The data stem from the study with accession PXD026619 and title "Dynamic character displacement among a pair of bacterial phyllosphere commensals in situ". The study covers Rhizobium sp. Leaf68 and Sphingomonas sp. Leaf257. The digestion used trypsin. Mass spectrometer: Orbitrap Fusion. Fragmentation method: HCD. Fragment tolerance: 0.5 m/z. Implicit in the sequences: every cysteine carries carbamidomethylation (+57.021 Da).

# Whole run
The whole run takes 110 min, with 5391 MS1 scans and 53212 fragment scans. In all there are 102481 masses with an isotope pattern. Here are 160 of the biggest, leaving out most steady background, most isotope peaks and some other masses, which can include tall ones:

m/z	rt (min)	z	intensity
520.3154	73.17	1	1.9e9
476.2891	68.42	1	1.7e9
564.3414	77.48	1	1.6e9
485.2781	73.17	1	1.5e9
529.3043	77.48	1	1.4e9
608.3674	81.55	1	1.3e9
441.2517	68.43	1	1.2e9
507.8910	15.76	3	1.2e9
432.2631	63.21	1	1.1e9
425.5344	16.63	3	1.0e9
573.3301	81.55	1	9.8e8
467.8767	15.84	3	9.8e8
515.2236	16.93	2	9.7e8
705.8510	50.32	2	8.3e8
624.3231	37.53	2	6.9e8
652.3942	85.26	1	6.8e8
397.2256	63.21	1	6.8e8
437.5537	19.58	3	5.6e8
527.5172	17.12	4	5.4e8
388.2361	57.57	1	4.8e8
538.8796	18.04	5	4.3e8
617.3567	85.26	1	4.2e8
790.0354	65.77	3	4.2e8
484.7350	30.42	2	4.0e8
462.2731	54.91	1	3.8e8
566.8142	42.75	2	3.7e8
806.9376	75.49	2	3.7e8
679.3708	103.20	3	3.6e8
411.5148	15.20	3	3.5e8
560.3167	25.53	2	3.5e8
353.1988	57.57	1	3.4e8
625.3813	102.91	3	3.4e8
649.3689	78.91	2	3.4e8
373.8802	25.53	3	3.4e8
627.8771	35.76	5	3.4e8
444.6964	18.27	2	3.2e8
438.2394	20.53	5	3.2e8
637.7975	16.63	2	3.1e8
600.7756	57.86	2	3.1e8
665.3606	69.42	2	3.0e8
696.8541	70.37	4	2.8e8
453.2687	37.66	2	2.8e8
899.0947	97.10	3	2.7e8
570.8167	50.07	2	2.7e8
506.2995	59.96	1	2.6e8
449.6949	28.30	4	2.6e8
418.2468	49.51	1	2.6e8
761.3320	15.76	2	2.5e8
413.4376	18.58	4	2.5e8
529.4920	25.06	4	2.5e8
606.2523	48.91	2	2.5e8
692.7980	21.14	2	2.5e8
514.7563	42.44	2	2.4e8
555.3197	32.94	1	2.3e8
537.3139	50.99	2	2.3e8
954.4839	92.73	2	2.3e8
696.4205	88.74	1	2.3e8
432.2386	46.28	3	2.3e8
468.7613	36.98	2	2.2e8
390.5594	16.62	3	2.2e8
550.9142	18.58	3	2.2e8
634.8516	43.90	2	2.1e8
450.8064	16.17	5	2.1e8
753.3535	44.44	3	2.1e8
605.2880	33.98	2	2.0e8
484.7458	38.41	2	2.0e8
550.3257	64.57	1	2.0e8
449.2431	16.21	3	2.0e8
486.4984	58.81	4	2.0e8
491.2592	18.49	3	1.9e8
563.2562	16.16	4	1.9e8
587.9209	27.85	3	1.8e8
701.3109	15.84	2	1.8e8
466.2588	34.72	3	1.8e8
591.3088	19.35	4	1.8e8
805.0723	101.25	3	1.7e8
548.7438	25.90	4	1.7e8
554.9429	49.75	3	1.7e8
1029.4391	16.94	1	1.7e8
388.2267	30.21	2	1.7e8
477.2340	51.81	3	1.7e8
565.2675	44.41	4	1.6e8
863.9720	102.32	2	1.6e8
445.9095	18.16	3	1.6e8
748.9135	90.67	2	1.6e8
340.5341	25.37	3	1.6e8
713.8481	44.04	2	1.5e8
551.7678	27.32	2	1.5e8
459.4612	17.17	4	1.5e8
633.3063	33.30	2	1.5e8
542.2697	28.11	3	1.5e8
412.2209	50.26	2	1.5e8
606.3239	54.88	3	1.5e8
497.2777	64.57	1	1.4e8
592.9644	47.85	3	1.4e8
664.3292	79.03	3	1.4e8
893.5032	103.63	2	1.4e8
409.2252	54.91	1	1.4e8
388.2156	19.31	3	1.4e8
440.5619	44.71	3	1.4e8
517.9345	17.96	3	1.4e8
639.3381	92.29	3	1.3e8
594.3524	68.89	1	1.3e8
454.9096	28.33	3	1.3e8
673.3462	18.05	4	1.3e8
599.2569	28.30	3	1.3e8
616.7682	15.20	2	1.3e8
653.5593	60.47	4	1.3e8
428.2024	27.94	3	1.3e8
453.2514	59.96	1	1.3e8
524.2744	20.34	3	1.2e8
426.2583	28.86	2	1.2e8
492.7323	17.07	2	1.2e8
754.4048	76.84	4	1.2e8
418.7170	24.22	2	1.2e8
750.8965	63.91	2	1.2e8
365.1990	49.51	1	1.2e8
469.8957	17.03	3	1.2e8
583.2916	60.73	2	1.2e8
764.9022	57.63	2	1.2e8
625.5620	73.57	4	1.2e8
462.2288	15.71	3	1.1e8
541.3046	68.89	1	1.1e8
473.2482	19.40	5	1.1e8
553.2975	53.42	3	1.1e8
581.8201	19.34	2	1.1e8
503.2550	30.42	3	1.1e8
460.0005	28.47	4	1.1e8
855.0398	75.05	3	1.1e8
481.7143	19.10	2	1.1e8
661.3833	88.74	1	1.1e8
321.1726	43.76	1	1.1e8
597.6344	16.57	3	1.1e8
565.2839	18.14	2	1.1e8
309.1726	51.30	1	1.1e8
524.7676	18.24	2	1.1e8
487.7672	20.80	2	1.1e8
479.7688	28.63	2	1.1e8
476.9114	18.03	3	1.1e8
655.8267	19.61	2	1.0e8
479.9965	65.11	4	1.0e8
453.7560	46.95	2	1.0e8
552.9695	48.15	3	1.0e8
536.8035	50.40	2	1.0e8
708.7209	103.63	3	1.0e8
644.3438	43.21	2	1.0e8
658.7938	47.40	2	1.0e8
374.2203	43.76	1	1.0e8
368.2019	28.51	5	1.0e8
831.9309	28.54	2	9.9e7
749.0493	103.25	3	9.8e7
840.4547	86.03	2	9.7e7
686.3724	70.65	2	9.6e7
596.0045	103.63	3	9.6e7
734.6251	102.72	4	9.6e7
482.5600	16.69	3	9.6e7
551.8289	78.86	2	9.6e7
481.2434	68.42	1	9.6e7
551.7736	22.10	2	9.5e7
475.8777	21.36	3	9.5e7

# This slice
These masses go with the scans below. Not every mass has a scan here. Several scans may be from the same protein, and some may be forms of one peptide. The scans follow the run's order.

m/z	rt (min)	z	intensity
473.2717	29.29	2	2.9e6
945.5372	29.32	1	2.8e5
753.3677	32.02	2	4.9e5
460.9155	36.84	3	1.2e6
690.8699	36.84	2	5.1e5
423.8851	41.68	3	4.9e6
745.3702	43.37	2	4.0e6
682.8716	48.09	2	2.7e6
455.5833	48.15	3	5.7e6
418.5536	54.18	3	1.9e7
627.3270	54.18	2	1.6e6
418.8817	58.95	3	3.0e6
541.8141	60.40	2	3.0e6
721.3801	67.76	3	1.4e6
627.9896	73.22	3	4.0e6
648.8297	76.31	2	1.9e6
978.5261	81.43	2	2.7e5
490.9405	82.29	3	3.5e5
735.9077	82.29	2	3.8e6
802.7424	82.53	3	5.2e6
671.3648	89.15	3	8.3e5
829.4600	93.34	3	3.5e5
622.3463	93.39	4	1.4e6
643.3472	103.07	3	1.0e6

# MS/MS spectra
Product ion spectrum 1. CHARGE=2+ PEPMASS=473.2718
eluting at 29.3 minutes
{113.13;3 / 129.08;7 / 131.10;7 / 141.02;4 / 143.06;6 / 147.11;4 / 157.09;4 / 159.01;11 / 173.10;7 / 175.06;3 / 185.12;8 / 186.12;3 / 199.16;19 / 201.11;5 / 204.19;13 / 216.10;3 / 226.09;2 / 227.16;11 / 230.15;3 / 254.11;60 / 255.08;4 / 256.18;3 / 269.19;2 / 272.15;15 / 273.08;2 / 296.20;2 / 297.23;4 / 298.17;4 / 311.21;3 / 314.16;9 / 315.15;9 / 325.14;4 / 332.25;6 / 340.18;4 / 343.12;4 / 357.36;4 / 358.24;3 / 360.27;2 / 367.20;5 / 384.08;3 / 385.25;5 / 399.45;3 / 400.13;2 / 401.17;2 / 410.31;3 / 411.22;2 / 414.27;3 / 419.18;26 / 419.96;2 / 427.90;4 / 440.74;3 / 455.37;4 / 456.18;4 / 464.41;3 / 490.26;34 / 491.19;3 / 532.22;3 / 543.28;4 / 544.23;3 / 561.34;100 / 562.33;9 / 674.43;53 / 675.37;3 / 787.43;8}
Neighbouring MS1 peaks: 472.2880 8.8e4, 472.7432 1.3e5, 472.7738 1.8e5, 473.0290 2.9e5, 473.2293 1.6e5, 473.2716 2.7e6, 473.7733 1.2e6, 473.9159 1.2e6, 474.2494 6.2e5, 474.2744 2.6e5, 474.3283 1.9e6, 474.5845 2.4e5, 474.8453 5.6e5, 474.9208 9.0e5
Candidate sequences:
1. ASLLAASQGK | 99%
From: DSBA oxidoreductase (NS258_01585, A0A147JCQ4, Sphingomonas sanguinis)
Peak annotations: 129.08 y1-H2O+ | 131.10 a2+ | 141.02 b2-H2O+ | 147.11 y1+ | 159.01 b2+ | 204.19 y2+ | 254.11 b3-H2O+ | 272.15 b3+ | 314.16 y3-H2O+ | 332.25 y3+ | 367.20 b4-H2O+ | 385.25 b4+ | 419.18 y4+ | 490.26 y5+ | 491.19 y5+ 13C | 543.28 y6-H2O+ | 561.34 y6+ | 562.33 y6+ 13C | 674.43 y7+ | 675.37 y7+ 13C | 787.43 y8+

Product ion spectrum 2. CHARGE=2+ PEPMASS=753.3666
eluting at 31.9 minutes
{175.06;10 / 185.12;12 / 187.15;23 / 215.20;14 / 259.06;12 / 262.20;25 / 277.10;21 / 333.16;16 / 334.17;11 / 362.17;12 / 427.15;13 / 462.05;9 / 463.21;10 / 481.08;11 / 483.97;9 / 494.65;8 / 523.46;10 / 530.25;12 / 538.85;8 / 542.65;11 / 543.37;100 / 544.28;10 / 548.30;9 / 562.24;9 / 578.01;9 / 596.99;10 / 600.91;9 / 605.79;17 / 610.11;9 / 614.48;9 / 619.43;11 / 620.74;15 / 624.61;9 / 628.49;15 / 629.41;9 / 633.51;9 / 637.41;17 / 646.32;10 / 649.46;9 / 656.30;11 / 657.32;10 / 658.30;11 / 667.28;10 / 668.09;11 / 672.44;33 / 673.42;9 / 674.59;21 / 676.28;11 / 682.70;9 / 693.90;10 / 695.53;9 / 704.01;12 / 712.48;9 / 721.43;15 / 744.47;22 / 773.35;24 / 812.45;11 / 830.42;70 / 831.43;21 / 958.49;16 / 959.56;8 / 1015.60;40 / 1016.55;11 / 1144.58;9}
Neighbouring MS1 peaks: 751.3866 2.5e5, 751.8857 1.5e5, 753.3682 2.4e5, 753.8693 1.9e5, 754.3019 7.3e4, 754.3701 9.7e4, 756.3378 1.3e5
Candidate sequences:
1. TLM(ox)EGQGTEPLASR | 99%
From: Histidine phosphotransferase (NS258_14625, A0A147J614, Sphingomonas sanguinis)
Peak annotations: 175.06 y1+ | 187.15 a2+ | 215.20 b2+ | 262.20 y2+ | 333.16 y3+ | 362.17 b3+ | 463.21 a4+ | 530.25 b5-H2O+ | 543.37 y5+ | 544.28 y5+ 13C | 548.30 b5+ | 646.32 y12++ | 658.30 b6-H2O+ | 672.44 y6+ | 673.42 y6+ 13C | 676.28 b6+ | 744.47 prec-H2O++ | 773.35 y7+ | 812.45 y8-H2O+ | 830.42 y8+ | 831.43 y8+ 13C | 958.49 y9+ | 959.56 y9+ 13C | 1015.60 y10+ | 1016.55 y10+ 13C | 1144.58 y11+

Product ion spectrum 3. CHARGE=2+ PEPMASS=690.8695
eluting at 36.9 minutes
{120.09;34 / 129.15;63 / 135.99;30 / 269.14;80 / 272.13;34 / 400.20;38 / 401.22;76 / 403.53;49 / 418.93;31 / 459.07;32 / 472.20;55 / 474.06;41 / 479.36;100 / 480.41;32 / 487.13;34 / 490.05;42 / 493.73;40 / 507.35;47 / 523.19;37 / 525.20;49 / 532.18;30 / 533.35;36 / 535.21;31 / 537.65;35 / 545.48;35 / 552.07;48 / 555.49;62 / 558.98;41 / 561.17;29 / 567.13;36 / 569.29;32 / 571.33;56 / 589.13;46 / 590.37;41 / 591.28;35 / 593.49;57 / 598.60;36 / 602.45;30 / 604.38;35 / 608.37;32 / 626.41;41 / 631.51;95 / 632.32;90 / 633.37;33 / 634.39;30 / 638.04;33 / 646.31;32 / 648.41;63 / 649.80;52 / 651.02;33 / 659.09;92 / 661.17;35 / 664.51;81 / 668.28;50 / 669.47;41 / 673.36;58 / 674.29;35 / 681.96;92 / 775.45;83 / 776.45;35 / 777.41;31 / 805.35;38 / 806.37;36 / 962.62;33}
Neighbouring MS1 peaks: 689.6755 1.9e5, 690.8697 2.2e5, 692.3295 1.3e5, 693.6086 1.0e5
Candidate sequences:
1. EAAM(ox)AVQGKPIHI | 99%
From: Dihydrolipoyl dehydrogenase (NS319_07810, A0A147HZB8, Sphingomonas sanguinis)
Peak annotations: 269.14 y2+ | 272.13 b3+ | 472.20 b5-H2O+ | 479.36 y4+ | 480.41 y4+ 13C | 490.05 b5+ | 555.49 y10++ | 561.17 a6+ | 589.13 b6+ | 626.41 y12++ | 664.51 y6+ | 681.96 prec-H2O++ | 962.62 y9+

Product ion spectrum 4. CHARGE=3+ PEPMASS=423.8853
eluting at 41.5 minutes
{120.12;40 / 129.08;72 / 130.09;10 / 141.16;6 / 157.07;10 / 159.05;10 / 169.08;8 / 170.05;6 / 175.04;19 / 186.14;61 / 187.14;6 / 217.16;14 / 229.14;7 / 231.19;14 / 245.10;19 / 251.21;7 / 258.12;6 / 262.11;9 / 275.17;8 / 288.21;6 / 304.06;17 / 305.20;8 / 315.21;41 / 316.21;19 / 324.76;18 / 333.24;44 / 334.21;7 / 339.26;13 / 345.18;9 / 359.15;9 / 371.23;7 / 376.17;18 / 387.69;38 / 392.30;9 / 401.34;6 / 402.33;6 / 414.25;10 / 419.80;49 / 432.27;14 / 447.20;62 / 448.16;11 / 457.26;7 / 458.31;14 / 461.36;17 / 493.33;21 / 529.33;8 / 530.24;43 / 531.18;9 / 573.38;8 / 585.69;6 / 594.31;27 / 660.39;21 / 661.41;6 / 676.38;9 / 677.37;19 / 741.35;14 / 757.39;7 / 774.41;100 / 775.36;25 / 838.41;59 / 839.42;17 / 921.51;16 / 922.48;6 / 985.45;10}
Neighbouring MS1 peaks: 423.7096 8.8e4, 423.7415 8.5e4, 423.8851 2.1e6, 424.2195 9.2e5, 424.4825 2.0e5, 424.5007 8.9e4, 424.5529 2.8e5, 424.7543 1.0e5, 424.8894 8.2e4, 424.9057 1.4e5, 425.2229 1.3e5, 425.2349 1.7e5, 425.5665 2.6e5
Candidate sequences:
1. VGKFPFM(ox)ANSR | 99%
From: Dihydrolipoyl dehydrogenase (NS319_07810, A0A147HZB8, Sphingomonas sanguinis)
Peak annotations: 120.12 F immonium | 129.08 a2+ | 157.07 b2+ | 175.04 y1+ | 245.10 y2-NH3+ | 262.11 y2+ | 359.15 y3-NH3+ | 371.23 y6++ | 376.17 y3+ | 414.25 b4-H2O+ | 419.80 y7++ | 432.27 b4+ | 447.20 y4+ | 448.16 y4+ 13C | 493.33 y8++ | 529.33 b5+ | 585.69 y10++ | 594.31 y5+ | 676.38 b6+ | 741.35 y6+ | 838.41 y7+ | 839.42 y7+ 13C | 985.45 y8+

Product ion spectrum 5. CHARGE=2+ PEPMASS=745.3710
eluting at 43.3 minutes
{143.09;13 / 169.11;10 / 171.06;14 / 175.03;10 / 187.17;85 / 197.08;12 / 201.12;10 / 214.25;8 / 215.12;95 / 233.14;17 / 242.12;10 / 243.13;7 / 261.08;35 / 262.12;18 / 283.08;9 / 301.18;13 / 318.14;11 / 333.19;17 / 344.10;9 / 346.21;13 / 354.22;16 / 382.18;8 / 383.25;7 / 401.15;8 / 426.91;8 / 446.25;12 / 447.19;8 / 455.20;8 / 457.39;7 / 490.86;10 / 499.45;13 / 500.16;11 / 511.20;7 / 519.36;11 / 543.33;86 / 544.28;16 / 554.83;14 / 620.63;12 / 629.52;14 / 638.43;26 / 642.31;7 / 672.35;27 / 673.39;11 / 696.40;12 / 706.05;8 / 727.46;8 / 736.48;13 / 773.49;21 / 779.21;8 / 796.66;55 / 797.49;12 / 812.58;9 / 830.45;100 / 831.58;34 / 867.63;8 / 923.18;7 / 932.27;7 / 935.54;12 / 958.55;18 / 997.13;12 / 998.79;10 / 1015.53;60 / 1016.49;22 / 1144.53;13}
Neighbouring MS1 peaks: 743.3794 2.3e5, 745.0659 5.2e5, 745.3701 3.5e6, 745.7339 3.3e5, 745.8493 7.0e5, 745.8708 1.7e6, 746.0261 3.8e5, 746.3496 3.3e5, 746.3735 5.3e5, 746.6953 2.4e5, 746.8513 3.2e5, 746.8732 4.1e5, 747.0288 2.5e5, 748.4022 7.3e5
Compared with scan 2, the neutral mass is about 15.99 Da lighter. The peaks in common include that scan's y3+, y5+, y6+, y7+, y8+, y9+, y10+ and y11+. Shifted by that mass, divided by the ion's charge: that scan's b3+ to 346.21, y12++ to 638.43.
Candidate sequences:
1. TLMEGQGTEPLASR | 99%
From: Histidine phosphotransferase (NS258_14625, A0A147J614, Sphingomonas sanguinis)
Peak annotations: 175.03 y1+ | 187.17 a2+ | 197.08 b2-H2O+ | 215.12 b2+ | 262.12 y2+ | 318.14 a3+ | 333.19 y3+ | 346.21 b3+ | 446.25 y4+ | 457.39 b4-H2O+ | 543.33 y5+ | 544.28 y5+ 13C | 638.43 y12++ | 642.31 b6-H2O+ | 672.35 y6+ | 673.39 y6+ 13C | 736.48 prec-H2O++ | 773.49 y7+ | 830.45 y8+ | 831.58 y8+ 13C | 958.55 y9+ | 1015.53 y10+ | 1016.49 y10+ 13C | 1144.53 y11+

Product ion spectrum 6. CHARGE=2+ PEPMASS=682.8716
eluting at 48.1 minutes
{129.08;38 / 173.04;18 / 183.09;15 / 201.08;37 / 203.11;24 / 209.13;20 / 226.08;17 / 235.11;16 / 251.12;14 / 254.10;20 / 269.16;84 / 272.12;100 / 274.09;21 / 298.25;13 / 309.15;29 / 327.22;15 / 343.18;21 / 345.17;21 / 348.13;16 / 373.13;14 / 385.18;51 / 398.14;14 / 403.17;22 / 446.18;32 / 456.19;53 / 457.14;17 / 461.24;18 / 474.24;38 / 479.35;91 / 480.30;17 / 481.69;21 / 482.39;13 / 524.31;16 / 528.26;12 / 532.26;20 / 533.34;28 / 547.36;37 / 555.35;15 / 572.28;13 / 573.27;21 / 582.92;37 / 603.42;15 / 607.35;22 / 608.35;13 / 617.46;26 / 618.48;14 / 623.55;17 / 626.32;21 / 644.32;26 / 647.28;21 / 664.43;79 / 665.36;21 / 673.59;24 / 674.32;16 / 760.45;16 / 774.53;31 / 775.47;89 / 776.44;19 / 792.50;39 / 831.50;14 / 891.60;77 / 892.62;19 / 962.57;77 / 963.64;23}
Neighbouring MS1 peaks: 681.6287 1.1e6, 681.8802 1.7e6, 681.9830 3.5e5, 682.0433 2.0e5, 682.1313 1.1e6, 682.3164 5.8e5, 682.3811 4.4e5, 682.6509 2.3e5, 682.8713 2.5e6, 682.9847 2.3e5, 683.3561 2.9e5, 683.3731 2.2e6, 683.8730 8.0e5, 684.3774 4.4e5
Compared with scan 3, this peptide measures about 16.00 Da lighter. The peaks in common include scan 3's b3+, y2+, y4+, y6+ and y9+. Moved by the same mass, divided by the ion's charge: scan 3's b5+ to 474.24, b6+ to 573.27, y10++ to 547.36.
Candidate sequences:
1. EAAMAVQGKPIHI | 99%
From: Dihydrolipoyl dehydrogenase (NS319_07810, A0A147HZB8, Sphingomonas sanguinis)
Peak annotations: 173.04 a2+ | 183.09 b2-H2O+ | 201.08 b2+ | 251.12 y2-H2O+ | 254.10 b3-H2O+ | 269.16 y2+ | 272.12 b3+ | 385.18 b4-H2O+ | 403.17 b4+ | 446.18 y8++ or a5+ | 456.19 b5-H2O+ | 457.14 b5-H2O+ 13C | 461.24 y4-H2O+ | 474.24 b5+ | 479.35 y4+ | 480.30 y4+ 13C | 547.36 y10++ | 555.35 b6-H2O+ | 573.27 b6+ | 582.92 y11++ | 607.35 y5+ | 664.43 y6+ | 665.36 y6+ 13C | 792.50 y7+ | 891.60 y8+ | 892.62 y8+ 13C | 962.57 y9+ | 963.64 y9+ 13C

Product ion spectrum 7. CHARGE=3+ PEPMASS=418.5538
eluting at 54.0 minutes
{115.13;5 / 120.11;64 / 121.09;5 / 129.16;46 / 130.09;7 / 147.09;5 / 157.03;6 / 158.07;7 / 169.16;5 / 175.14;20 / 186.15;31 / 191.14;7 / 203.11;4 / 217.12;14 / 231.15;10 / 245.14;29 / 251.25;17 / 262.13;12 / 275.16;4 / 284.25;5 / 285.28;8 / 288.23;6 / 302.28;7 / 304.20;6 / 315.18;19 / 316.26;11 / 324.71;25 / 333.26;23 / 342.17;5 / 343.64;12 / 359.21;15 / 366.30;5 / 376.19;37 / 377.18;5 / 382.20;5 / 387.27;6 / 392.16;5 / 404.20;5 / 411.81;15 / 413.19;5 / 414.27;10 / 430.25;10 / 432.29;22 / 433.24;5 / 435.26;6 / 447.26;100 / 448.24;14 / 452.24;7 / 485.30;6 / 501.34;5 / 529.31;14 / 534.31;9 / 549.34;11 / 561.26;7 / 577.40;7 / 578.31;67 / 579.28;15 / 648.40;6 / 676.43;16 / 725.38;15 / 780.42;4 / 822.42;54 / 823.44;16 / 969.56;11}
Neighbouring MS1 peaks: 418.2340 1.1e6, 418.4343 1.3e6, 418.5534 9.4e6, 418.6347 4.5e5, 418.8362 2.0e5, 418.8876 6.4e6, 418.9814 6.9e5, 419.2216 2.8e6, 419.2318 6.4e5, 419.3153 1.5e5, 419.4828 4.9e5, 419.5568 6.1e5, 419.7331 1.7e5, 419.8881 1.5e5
Compared with scan 4, this peptide measures about 15.99 Da lighter. Shared peaks include scan 4's b2+, b4+, b5+, b6+, y1+, y2+, y3+ and y4+. Shifted by that mass, divided by the ion's charge: scan 4's y5+ to 578.31, y6+ to 725.38, y7+ to 822.42, y7++ to 411.81, y8+ to 969.56.
Candidate sequences:
1. VGKFPFMANSR | 99%
From: Dihydrolipoyl dehydrogenase (NS319_07810, A0A147HZB8, Sphingomonas sanguinis)
Peak annotations: 120.11 F immonium | 129.16 a2+ | 157.03 b2+ | 158.07 y1-NH3+ | 175.14 y1+ | 217.12 b4++ | 245.14 y2-NH3+ | 262.13 y2+ | 285.28 b3+ | 359.21 y3-NH3+ | 376.19 y3+ | 377.18 y3+ 13C | 411.81 y7++ | 414.27 b4-H2O+ | 430.25 y4-NH3+ | 432.29 b4+ | 433.24 b4+ 13C | 447.26 y4+ | 448.24 y4+ 13C | 485.30 y8++ | 529.31 b5+ | 549.34 y9++ | 561.26 y5-NH3+ | 578.31 y5+ | 579.28 y5+ 13C | 676.43 b6+ | 725.38 y6+ | 822.42 y7+ | 823.44 y7+ 13C | 969.56 y8+

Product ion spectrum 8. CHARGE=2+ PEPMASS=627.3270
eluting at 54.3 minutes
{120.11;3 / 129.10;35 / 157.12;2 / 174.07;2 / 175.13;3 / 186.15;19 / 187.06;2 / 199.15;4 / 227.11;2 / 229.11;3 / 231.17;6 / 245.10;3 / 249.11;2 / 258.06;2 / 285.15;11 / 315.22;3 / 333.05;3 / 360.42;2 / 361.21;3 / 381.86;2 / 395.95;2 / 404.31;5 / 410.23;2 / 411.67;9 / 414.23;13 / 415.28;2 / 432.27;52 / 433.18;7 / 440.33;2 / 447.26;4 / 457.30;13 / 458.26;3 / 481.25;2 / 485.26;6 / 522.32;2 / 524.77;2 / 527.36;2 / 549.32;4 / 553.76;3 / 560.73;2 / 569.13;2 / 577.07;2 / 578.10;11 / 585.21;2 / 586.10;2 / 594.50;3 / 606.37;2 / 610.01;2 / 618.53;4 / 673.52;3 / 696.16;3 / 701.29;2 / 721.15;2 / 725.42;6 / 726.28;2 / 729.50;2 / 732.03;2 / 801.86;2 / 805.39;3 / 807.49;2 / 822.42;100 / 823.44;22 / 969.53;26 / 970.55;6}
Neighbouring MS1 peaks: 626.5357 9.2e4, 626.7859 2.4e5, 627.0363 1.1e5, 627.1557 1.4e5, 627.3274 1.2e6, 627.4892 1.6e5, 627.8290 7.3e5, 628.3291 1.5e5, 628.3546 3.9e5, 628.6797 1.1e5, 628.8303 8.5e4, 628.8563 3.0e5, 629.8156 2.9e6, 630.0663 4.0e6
Same neutral mass as scan 7, in a different charge state and at about the same time. Shared peaks include scan 7's y1+, y4+, y6+, y7+, y7++, y8+, y8++ and y9++.
Candidate sequences:
1. VGKFPFMANSR | 99%
From: Dihydrolipoyl dehydrogenase (NS319_07810, A0A147HZB8, Sphingomonas sanguinis)
Peak annotations: 120.11 F immonium | 129.10 a2+ | 175.13 y1+ | 245.10 y2-NH3+ | 285.15 b3+ | 404.31 a4+ | 411.67 y7++ | 414.23 b4-H2O+ | 432.27 b4+ | 433.18 b4+ 13C | 447.26 y4+ | 485.26 y8++ | 549.32 y9++ | 578.10 y10++ or y5+ | 618.53 prec-H2O++ | 725.42 y6+ | 726.28 y6+ 13C | 805.39 y7-NH3+ | 807.49 b7+ | 822.42 y7+ | 823.44 y7+ 13C | 969.53 y8+ | 970.55 y8+ 13C

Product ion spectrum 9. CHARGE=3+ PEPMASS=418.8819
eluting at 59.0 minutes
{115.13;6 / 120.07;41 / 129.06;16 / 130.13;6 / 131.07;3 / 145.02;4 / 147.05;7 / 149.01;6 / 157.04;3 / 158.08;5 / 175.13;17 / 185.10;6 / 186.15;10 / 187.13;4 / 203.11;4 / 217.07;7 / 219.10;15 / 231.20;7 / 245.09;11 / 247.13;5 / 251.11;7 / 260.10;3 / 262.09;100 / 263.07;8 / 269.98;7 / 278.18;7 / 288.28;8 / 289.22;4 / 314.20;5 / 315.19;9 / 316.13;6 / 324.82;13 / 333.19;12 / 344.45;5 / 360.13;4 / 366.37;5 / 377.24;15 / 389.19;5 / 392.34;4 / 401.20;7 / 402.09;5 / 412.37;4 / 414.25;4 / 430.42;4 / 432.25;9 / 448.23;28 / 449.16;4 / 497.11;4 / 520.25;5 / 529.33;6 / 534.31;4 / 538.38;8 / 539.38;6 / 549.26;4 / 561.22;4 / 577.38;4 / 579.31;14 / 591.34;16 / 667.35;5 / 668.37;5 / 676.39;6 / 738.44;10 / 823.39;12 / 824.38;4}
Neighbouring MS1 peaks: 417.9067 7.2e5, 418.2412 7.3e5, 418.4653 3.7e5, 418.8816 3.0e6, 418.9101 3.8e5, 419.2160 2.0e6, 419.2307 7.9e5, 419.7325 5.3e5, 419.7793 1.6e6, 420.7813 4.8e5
Relative to scan 7, the neutral mass is about 0.98 Da heavier. The peaks in common include that scan's b4+, b5+, b6+, y1+ and y2+.
Candidate sequences:
1. VGKFPFMAN(deam)SR | 99%
From: Dihydrolipoyl dehydrogenase (NS319_07810, A0A147HZB8, Sphingomonas sanguinis)
Peak annotations: 120.07 F immonium | 129.06 a2+ | 158.08 y1-NH3+ | 175.13 y1+ | 245.09 y2-NH3+ | 262.09 y2+ | 360.13 y3-NH3+ | 377.24 y3+ | 414.25 b4-H2O+ | 432.25 b4+ | 448.23 y4+ | 449.16 y4+ 13C | 529.33 b5+ | 579.31 y5+ | 676.39 b6+ | 823.39 y7+ | 824.38 y7+ 13C

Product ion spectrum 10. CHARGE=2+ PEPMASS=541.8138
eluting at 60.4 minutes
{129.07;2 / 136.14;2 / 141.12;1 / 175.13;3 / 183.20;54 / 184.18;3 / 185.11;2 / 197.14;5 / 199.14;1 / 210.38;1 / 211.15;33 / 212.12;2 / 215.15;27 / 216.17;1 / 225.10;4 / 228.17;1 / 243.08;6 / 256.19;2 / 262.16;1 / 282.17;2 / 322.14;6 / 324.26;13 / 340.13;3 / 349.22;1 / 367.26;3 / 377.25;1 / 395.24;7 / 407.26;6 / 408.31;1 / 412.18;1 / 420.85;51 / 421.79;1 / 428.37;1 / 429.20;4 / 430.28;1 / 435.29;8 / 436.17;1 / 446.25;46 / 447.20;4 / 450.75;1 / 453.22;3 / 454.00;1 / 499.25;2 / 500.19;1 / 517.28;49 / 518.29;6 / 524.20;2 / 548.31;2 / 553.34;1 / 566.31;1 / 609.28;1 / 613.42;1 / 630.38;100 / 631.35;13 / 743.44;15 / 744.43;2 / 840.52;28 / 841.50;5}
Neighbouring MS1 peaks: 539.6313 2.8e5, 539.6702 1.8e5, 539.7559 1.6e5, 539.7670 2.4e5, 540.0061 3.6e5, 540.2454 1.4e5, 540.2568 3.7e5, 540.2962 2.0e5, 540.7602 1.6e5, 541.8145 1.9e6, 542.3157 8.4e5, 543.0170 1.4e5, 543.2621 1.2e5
Candidate sequences:
1. ELPILAPSSR | 99%
From: a variant or close relative of DSBA oxidoreductase (NS258_01585, A0A147JCQ4, Sphingomonas sanguinis)
Peak annotations: 175.13 y1+ | 215.15 a2+ | 225.10 b2-H2O+ | 243.08 b2+ | 322.14 b3-H2O+ | 340.13 b3+ | 420.85 y8++ | 429.20 y4-NH3+ | 430.28 y4-NH3+ 13C | 435.29 b4-H2O+ | 436.17 b4-H2O+ 13C | 446.25 y4+ | 447.20 y4+ 13C | 453.22 b4+ | 517.28 y5+ | 518.29 y5+ 13C | 548.31 b5-H2O+ | 630.38 y6+ | 631.35 y6+ 13C | 743.44 y7+ | 744.43 y7+ 13C | 840.52 y8+ | 841.50 y8+ 13C

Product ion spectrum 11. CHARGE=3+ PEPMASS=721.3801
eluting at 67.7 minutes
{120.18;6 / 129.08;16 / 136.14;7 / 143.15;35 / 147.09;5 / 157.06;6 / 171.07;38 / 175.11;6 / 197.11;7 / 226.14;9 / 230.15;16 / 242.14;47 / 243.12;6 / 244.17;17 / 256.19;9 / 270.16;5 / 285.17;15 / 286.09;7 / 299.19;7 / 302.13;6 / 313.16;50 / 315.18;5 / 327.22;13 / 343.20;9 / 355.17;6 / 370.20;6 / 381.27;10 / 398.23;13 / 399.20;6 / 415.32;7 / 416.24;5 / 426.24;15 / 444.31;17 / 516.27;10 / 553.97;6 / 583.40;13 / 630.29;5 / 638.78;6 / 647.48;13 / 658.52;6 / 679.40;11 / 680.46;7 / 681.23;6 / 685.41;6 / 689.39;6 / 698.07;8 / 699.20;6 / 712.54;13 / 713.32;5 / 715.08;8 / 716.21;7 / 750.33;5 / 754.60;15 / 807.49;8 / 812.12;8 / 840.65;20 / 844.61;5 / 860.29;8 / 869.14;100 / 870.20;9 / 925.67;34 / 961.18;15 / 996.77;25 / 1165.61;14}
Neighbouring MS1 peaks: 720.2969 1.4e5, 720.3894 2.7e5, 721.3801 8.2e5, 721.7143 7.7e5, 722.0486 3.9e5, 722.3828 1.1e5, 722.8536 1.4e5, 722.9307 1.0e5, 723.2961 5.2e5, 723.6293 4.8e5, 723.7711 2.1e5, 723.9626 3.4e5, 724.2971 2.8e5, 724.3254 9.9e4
Candidate sequences:
1. AVAAIGGDLTKPFGNAYTGNPK | 99%
From: DSBA oxidoreductase (NS258_01585, A0A147JCQ4, Sphingomonas sanguinis)
Peak annotations: 120.18 F immonium | 129.08 y1-H2O+ | 136.14 Y immonium | 143.15 a2+ | 147.09 y1+ | 171.07 b2+ | 226.14 y2-H2O+ | 242.14 b3+ | 244.17 y2+ | 285.17 a4+ | 313.16 b4+ | 398.23 y4-NH3+ or a5+ | 415.32 y4+ | 426.24 b5+ | 516.27 y5+ | 583.40 y11++ | 647.48 y12++ | 679.40 y6+ | 750.33 y7+ | 754.60 y14++ | 812.12 y15++ | 840.65 y16++ | 869.14 y17++ | 925.67 y18++ | 961.18 y19++ | 996.77 y20++ | 1165.61 y11+

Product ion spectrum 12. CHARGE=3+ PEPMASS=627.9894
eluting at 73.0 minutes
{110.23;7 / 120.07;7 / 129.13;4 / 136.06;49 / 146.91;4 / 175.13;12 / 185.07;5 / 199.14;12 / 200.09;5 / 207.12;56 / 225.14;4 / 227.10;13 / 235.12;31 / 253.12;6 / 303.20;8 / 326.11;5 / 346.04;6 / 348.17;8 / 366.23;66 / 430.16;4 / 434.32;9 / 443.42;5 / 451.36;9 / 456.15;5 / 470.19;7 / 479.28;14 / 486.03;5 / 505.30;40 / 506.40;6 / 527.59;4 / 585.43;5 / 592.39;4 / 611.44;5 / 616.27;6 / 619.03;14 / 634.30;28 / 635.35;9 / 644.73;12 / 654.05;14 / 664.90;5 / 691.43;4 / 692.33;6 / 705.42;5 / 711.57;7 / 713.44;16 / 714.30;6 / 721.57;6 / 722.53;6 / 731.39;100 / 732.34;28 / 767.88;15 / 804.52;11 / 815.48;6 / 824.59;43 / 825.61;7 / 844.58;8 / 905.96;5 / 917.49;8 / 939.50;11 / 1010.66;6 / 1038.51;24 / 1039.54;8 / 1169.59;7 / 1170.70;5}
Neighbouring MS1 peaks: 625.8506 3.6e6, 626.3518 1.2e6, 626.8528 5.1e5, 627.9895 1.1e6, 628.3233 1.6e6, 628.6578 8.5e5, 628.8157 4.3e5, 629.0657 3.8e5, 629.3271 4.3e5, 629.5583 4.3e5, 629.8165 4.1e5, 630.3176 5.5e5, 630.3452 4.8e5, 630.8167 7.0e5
Candidate sequences:
1. AYLLDHPEVIPEAMQR | 99%
From: DSBA oxidoreductase (NS258_01585, A0A147JCQ4, Sphingomonas sanguinis)
Peak annotations: 110.23 H immonium | 136.06 Y immonium | 175.13 y1+ | 207.12 a2+ | 235.12 b2+ | 253.12 y4++ | 303.20 y2+ | 348.17 b3+ | 366.23 y6++ | 434.32 y3+ | 470.19 b8++ | 505.30 y4+ | 506.40 y4+ 13C | 585.43 y10++ | 616.27 y5-H2O+ | 634.30 y5+ | 635.35 y5+ 13C | 654.05 y11++ | 711.57 y12++ | 713.44 b6+ | 731.39 y6+ | 732.34 y6+ 13C | 767.88 y13++ | 815.48 y14-H2O++ | 824.59 y14++ | 844.58 y7+ | 905.96 y15++ | 939.50 b8+ | 1038.51 b9+ | 1039.54 b9+ 13C | 1169.59 y10+ | 1170.70 y10+ 13C

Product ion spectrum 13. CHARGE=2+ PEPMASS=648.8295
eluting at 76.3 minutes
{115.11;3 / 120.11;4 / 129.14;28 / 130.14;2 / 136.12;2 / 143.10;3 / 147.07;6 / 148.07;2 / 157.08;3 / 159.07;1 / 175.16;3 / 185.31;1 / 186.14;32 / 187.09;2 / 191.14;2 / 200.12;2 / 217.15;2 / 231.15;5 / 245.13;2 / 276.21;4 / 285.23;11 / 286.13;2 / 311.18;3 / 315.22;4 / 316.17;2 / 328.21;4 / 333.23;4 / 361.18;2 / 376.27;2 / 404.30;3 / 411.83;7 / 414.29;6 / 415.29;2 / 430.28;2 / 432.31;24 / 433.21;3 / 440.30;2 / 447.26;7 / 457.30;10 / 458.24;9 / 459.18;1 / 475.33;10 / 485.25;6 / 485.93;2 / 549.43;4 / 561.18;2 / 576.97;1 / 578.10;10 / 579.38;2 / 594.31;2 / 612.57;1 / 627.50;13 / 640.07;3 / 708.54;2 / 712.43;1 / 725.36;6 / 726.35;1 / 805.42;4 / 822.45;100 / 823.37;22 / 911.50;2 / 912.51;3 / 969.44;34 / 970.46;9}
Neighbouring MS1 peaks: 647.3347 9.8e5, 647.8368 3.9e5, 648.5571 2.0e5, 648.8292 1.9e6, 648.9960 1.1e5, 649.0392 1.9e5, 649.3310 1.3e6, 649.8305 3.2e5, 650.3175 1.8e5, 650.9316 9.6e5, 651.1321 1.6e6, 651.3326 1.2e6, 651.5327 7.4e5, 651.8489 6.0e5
Relative to scan 7, this peptide measures about 43.00 Da heavier. Shared peaks include that scan's y1+, y6+, y7+, y7++, y8+, y8++ and y9++. Moved by the same mass: that scan's b2+ to 200.12, b3+ to 328.21, b4+ to 475.33.
Candidate sequences:
1. (carb)-VGKFPFMANSR | 85%
From: Dihydrolipoyl dehydrogenase (NS319_07810, A0A147HZB8, Sphingomonas sanguinis)
Peak annotations: 115.11 a1+ | 120.11 F immonium | 143.10 b1+ | 157.08 y1-H2O+ | 175.16 y1+ | 200.12 b2+ | 245.13 y2-NH3+ | 311.18 b3-NH3+ | 328.21 b3+ | 411.83 y7++ | 457.30 b4-H2O+ | 475.33 b4+ | 485.25 y8++ | 549.43 y9++ | 561.18 y5-NH3+ | 578.10 y10++ or y5+ | 725.36 y6+ | 726.35 y6+ 13C | 805.42 y7-NH3+ | 822.45 y7+ | 823.37 y7+ 13C | 969.44 y8+ | 970.46 y8+ 13C

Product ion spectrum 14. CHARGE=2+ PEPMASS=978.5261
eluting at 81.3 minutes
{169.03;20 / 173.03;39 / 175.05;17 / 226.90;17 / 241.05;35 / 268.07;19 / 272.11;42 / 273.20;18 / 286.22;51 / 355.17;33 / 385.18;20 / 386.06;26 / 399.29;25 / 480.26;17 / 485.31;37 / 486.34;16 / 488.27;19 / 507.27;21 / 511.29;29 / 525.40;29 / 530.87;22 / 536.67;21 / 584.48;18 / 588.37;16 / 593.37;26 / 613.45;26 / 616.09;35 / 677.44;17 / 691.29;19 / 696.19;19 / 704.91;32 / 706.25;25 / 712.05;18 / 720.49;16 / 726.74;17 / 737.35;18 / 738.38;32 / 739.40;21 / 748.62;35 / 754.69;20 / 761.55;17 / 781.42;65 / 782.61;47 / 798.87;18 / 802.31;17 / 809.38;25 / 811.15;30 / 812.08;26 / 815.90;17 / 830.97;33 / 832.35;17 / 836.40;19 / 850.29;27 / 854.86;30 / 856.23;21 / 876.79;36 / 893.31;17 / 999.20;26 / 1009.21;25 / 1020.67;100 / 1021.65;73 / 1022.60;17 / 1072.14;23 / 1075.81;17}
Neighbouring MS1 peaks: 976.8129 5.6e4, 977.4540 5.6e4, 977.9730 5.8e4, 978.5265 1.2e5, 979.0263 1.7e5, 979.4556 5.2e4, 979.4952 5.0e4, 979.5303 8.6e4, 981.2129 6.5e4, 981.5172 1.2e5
Candidate sequences:
1. TALLSGYTEPAAPAEVLPR | 99%
From: Metallophosphoesterase (N4G62_15390, A0ABU5LU07, Sphingomonas sanguinis)
Peak annotations: 173.03 b2+ | 175.05 y1+ | 268.07 b3-H2O+ | 272.11 y2+ | 286.22 b3+ | 385.18 y3+ | 399.29 b4+ | 525.40 b6-H2O+ | 613.45 y5+ | 706.25 b7+ | 781.42 y7+ | 1020.67 y10+ | 1021.65 y10+ 13C

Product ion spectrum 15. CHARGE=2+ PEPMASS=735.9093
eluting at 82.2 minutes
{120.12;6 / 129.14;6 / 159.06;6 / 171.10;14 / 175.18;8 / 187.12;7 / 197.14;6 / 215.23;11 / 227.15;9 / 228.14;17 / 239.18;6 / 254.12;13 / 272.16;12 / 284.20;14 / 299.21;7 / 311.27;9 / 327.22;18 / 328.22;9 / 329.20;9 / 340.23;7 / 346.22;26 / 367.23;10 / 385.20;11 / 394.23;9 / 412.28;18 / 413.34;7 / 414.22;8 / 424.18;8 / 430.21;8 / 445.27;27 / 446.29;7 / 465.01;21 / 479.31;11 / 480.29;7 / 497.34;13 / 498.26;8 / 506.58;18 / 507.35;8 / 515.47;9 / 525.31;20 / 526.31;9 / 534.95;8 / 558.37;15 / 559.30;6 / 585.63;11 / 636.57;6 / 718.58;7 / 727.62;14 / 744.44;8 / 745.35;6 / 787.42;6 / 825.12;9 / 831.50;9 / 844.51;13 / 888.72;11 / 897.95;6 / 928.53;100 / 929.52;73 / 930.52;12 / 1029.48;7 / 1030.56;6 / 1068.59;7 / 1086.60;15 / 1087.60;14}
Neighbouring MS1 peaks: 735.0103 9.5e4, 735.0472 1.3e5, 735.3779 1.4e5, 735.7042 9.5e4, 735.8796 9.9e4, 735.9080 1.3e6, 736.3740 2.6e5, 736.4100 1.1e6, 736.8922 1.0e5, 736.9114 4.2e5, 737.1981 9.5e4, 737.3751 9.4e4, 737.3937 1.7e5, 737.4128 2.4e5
Candidate sequences:
1. LGLTGTPSWIVGNR | 99%
From: DSBA oxidoreductase (NS258_01585, A0A147JCQ4, Sphingomonas sanguinis)
Peak annotations: 159.06 W immonium | 171.10 b2+ | 175.18 y1+ | 272.16 y2-NH3+ | 284.20 b3+ | 329.20 y3-NH3+ | 346.22 y3+ | 367.23 b4-H2O+ | 385.20 b4+ | 414.22 a5+ | 424.18 b5-H2O+ | 445.27 y4+ | 446.29 y4+ 13C | 465.01 y8++ | 515.47 y9++ or a6+ | 525.31 b6-H2O+ | 526.31 b6-H2O+ 13C | 558.37 y5+ | 559.30 y5+ 13C | 744.44 y6+ | 831.50 y7+ | 928.53 y8+ | 929.52 y8+ 13C | 1029.48 y9+ | 1068.59 y10-H2O+ | 1086.60 y10+

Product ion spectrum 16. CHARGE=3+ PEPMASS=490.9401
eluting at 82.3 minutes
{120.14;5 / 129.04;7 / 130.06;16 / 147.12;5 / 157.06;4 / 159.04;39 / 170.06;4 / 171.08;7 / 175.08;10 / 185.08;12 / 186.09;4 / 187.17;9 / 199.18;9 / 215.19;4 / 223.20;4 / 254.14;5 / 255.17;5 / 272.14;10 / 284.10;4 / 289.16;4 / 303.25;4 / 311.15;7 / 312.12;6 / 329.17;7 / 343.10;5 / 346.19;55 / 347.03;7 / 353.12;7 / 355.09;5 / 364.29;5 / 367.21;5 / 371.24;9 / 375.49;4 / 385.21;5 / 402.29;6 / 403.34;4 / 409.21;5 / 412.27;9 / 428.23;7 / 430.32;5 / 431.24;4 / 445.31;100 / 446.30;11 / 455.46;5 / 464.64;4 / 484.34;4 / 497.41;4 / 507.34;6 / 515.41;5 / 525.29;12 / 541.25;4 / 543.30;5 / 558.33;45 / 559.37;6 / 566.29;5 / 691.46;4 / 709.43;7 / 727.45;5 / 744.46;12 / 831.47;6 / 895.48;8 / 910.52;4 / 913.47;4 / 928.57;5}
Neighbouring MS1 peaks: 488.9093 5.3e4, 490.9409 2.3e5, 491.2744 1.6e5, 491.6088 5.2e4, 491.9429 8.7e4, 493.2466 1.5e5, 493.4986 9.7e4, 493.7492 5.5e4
The same neutral mass as scan 15, at another charge and at about the same time. Recurring here: that scan's b4+, y1+, y3+, y4+, y5+, y6+, y7+ and y8+.
Candidate sequences:
1. LGLTGTPSWIVGNR | 99%
From: DSBA oxidoreductase (NS258_01585, A0A147JCQ4, Sphingomonas sanguinis)
Peak annotations: 157.06 y1-H2O+ | 159.04 W immonium | 171.08 b2+ | 175.08 y1+ | 272.14 y2-NH3+ or b6++ | 284.10 b3+ | 289.16 y2+ | 329.17 y3-NH3+ | 346.19 y3+ | 367.21 b4-H2O+ | 385.21 b4+ | 428.23 y4-NH3+ | 445.31 y4+ | 446.30 y4+ 13C | 525.29 b6-H2O+ | 543.30 b6+ | 558.33 y5+ | 559.37 y5+ 13C | 709.43 b8-H2O+ | 727.45 b8+ | 744.46 y6+ | 831.47 y7+ | 895.48 b9-H2O+ | 910.52 y8-H2O+ | 913.47 b9+ | 928.57 y8+

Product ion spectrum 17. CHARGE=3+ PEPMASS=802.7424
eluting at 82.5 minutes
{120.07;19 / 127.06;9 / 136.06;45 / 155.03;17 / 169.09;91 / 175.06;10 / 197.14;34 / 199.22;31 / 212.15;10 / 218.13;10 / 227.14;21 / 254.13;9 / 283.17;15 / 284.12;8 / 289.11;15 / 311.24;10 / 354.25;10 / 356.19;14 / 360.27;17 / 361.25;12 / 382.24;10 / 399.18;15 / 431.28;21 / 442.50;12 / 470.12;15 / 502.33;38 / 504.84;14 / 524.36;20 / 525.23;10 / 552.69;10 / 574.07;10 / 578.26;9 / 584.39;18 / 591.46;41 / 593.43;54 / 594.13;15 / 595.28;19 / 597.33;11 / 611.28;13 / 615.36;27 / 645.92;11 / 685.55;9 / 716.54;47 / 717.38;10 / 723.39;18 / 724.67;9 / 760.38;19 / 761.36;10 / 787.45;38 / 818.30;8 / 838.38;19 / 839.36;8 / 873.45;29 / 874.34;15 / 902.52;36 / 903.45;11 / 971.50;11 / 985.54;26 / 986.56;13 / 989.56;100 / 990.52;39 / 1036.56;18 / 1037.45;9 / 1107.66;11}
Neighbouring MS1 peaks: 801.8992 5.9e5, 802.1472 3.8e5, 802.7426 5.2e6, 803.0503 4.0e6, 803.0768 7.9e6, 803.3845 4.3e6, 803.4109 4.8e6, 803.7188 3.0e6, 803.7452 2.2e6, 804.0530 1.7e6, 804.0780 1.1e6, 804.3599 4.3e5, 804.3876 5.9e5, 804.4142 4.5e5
Candidate sequences:
1. FAAFHDALYAGGPVSDATIAAAAAK | 99%
From: DSBA oxidoreductase (NS258_01585, A0A147JCQ4, Sphingomonas sanguinis)
Peak annotations: 120.07 F immonium | 136.06 Y immonium | 218.13 y2+ | 289.11 y3+ | 360.27 y4+ | 431.28 y5+ | 502.33 y6+ | 593.43 y13++ | 611.28 b12++ | 615.36 y7+ | 716.54 y8+ | 717.38 y8+ 13C | 760.38 b7+ | 761.36 b7+ 13C | 787.45 y9+ | 873.45 b8+ | 874.34 b8+ 13C | 902.52 y10+ | 903.45 y10+ 13C | 971.50 y11-H2O+ | 985.54 y21++ | 989.56 y11+ | 990.52 y11+ 13C | 1036.56 b9+ | 1037.45 b9+ 13C | 1107.66 b10+

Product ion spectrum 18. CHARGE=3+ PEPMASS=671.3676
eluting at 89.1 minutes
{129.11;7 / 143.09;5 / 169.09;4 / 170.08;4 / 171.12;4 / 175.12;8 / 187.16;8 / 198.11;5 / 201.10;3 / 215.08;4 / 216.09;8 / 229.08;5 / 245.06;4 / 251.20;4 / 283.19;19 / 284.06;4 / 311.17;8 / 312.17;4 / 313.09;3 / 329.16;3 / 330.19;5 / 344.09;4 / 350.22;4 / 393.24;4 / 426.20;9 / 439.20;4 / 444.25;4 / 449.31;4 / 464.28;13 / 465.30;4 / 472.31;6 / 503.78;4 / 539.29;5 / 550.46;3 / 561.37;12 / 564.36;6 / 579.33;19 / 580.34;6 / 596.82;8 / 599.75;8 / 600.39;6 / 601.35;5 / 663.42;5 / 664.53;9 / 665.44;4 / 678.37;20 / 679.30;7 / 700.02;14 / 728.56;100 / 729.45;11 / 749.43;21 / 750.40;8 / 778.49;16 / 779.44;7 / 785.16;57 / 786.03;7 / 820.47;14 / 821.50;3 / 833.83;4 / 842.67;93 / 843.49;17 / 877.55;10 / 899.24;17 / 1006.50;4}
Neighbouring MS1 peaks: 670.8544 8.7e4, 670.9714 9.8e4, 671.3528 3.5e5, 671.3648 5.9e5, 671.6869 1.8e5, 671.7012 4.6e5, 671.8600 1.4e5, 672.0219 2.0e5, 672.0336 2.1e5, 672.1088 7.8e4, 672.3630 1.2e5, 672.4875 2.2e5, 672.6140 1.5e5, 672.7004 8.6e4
Candidate sequences:
1. GGTIDIGAEAGREAIEIAIR | 99%
From: Histidine phosphotransferase (NS258_14625, A0A147J614, Sphingomonas sanguinis)
Peak annotations: 175.12 y1+ | 198.11 b3-H2O+ | 216.09 b3+ | 311.17 b4-H2O+ | 329.16 b4+ | 426.20 b5-H2O+ | 444.25 b5+ | 472.31 y4+ | 539.29 b6-H2O+ | 564.36 y10++ | 599.75 y11++ or y17+++ | 664.53 y12++ | 700.02 y13++ | 728.56 y14++ | 785.16 y15++ | 842.67 y16++ | 899.24 y17++

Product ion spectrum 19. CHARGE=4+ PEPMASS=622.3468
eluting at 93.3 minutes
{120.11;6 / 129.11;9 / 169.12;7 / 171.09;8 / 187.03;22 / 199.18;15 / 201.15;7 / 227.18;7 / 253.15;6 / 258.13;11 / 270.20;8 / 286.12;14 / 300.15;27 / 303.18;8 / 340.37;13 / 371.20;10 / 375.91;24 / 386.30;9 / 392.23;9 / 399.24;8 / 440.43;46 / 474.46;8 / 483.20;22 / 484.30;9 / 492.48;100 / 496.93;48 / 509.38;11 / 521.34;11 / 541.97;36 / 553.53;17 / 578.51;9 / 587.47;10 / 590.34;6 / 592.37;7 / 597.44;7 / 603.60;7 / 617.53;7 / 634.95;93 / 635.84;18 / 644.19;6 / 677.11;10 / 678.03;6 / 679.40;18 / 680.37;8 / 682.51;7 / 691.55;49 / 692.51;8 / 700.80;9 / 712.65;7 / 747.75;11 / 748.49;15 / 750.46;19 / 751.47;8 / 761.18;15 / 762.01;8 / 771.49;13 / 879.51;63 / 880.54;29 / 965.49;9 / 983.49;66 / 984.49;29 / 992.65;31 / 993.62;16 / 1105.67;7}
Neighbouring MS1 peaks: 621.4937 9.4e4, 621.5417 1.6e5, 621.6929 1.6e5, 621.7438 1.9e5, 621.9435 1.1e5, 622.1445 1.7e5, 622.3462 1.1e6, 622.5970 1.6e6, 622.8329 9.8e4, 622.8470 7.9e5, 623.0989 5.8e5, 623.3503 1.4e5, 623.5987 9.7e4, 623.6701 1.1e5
Candidate sequences:
1. LRPAALGAELLLGEVPDHIEGTSK | 99%
From: GguC family protein (gguC, A0ABU5LN87, Sphingomonas sanguinis)
Peak annotations: 129.11 y1-H2O+ | 253.15 b2-NH3+ | 270.20 b2+ | 340.37 b7++ | 375.91 b8++ | 386.30 y7++ | 392.23 y4+ | 440.43 b9++ | 492.48 y9++ | 496.93 b10++ | 509.38 b5+ | 521.34 y5+ | 541.97 y10++ | 553.53 b11++ | 634.95 y12++ | 679.40 b7+ | 680.37 b7+ 13C | 682.51 y13-H2O++ | 691.55 y13++ | 747.75 y14++ | 750.46 b8+ | 751.47 b8+ 13C | 771.49 y7+ | 879.51 b9+ | 880.54 b9+ 13C | 965.49 y9-H2O+ | 983.49 y9+ | 984.49 y9+ 13C | 992.65 b10+ | 993.62 b10+ 13C | 1105.67 b11+

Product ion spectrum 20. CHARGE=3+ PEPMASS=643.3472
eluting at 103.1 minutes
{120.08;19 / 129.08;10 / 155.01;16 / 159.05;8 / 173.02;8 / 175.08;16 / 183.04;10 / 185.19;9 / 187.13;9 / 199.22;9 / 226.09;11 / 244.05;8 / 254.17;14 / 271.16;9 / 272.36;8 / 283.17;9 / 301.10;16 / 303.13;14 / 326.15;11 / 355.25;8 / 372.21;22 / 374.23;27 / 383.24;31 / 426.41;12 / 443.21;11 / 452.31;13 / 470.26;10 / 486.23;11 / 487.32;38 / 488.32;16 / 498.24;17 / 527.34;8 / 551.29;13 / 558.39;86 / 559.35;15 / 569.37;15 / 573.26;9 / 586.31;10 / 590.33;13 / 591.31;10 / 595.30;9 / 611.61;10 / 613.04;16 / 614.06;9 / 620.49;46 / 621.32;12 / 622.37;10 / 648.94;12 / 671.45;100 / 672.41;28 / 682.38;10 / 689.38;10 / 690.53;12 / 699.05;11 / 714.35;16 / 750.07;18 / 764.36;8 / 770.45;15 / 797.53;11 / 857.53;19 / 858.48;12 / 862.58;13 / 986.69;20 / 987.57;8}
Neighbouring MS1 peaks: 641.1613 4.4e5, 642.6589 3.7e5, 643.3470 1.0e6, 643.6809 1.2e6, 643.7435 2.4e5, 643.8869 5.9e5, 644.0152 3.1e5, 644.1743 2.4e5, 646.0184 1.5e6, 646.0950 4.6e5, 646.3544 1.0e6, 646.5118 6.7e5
Candidate sequences:
1. GDQAAFVPGVESVIALAQR | 99%
From: GguC family protein (gguC, A0ABU5LN87, Sphingomonas sanguinis)
Peak annotations: 120.08 F immonium | 155.01 b2-H2O+ | 173.02 b2+ | 175.08 y1+ | 283.17 b3-H2O+ | 301.10 b3+ | 303.13 y2+ | 355.25 b4-NH3+ | 372.21 b4+ | 374.23 y3+ | 443.21 b5+ | 470.26 y4-NH3+ | 487.32 y4+ | 488.32 y4+ 13C | 558.39 y5+ | 559.35 y5+ 13C | 573.26 b6-NH3+ | 590.33 b6+ | 620.49 y12++ | 671.45 y6+ | 672.41 y6+ 13C | 689.38 b7+ | 770.45 y7+ | 857.53 y8+ | 858.48 y8+ 13C | 986.69 y9+ | 987.57 y9+ 13C

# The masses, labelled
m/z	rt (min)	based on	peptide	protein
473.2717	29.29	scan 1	ASLLAASQGK	DSBA oxidoreductase (A0A147JCQ4)
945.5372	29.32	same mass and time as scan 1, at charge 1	ASLLAASQGK	DSBA oxidoreductase (A0A147JCQ4)
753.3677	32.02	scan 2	TLM(ox)EGQGTEPLASR	Histidine phosphotransferase (A0A147J614)
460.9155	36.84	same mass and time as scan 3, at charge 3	EAAM(ox)AVQGKPIHI	Dihydrolipoyl dehydrogenase (A0A147HZB8)
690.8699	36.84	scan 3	EAAM(ox)AVQGKPIHI	Dihydrolipoyl dehydrogenase (A0A147HZB8)
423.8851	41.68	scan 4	VGKFPFM(ox)ANSR	Dihydrolipoyl dehydrogenase (A0A147HZB8)
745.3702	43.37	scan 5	TLMEGQGTEPLASR	Histidine phosphotransferase (A0A147J614)
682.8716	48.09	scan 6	EAAMAVQGKPIHI	Dihydrolipoyl dehydrogenase (A0A147HZB8)
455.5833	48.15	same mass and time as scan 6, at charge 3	EAAMAVQGKPIHI	Dihydrolipoyl dehydrogenase (A0A147HZB8)
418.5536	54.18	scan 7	VGKFPFMANSR	Dihydrolipoyl dehydrogenase (A0A147HZB8)
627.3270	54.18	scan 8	VGKFPFMANSR	Dihydrolipoyl dehydrogenase (A0A147HZB8)
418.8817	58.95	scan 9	VGKFPFMAN(deam)SR	Dihydrolipoyl dehydrogenase (A0A147HZB8)
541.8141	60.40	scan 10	ELPILAPSSR	a variant or close relative of DSBA oxidoreductase (A0A147JCQ4)
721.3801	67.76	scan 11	AVAAIGGDLTKPFGNAYTGNPK	DSBA oxidoreductase (A0A147JCQ4)
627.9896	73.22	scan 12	AYLLDHPEVIPEAMQR	DSBA oxidoreductase (A0A147JCQ4)
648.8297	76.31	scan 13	(carb)-VGKFPFMANSR	Dihydrolipoyl dehydrogenase (A0A147HZB8)
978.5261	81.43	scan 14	TALLSGYTEPAAPAEVLPR	Metallophosphoesterase (A0ABU5LU07)
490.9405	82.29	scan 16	LGLTGTPSWIVGNR	DSBA oxidoreductase (A0A147JCQ4)
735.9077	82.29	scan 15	LGLTGTPSWIVGNR	DSBA oxidoreductase (A0A147JCQ4)
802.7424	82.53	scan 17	FAAFHDALYAGGPVSDATIAAAAAK	DSBA oxidoreductase (A0A147JCQ4)
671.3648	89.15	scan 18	GGTIDIGAEAGREAIEIAIR	Histidine phosphotransferase (A0A147J614)
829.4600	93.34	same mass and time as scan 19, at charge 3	LRPAALGAELLLGEVPDHIEGTSK	gguC
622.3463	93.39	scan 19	LRPAALGAELLLGEVPDHIEGTSK	gguC
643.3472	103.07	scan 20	GDQAAFVPGVESVIALAQR	gguC

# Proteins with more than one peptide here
- Scans 1, 10, 11, 12, 15, 16 and 17: 6 peptides of DSBA oxidoreductase (NS258_01585, A0A147JCQ4, Sphingomonas sanguinis) or of its close relatives.
- Scans 2, 5 and 18: 2 peptides of Histidine phosphotransferase (NS258_14625, A0A147J614, Sphingomonas sanguinis). These scans cover residues 130-149 and 164-177 of its 214 residues.
- Scans 3, 4, 6, 7, 8, 9 and 13: 2 peptides of Dihydrolipoyl dehydrogenase (NS319_07810, A0A147HZB8, Sphingomonas sanguinis). These scans cover residues 374-384 and 452-464 of its 464 residues.
- Scans 19 and 20: 2 peptides of GguC family protein (gguC, A0ABU5LN87, Sphingomonas sanguinis). These scans cover residues 22-40 and 212-235 of its 330 residues.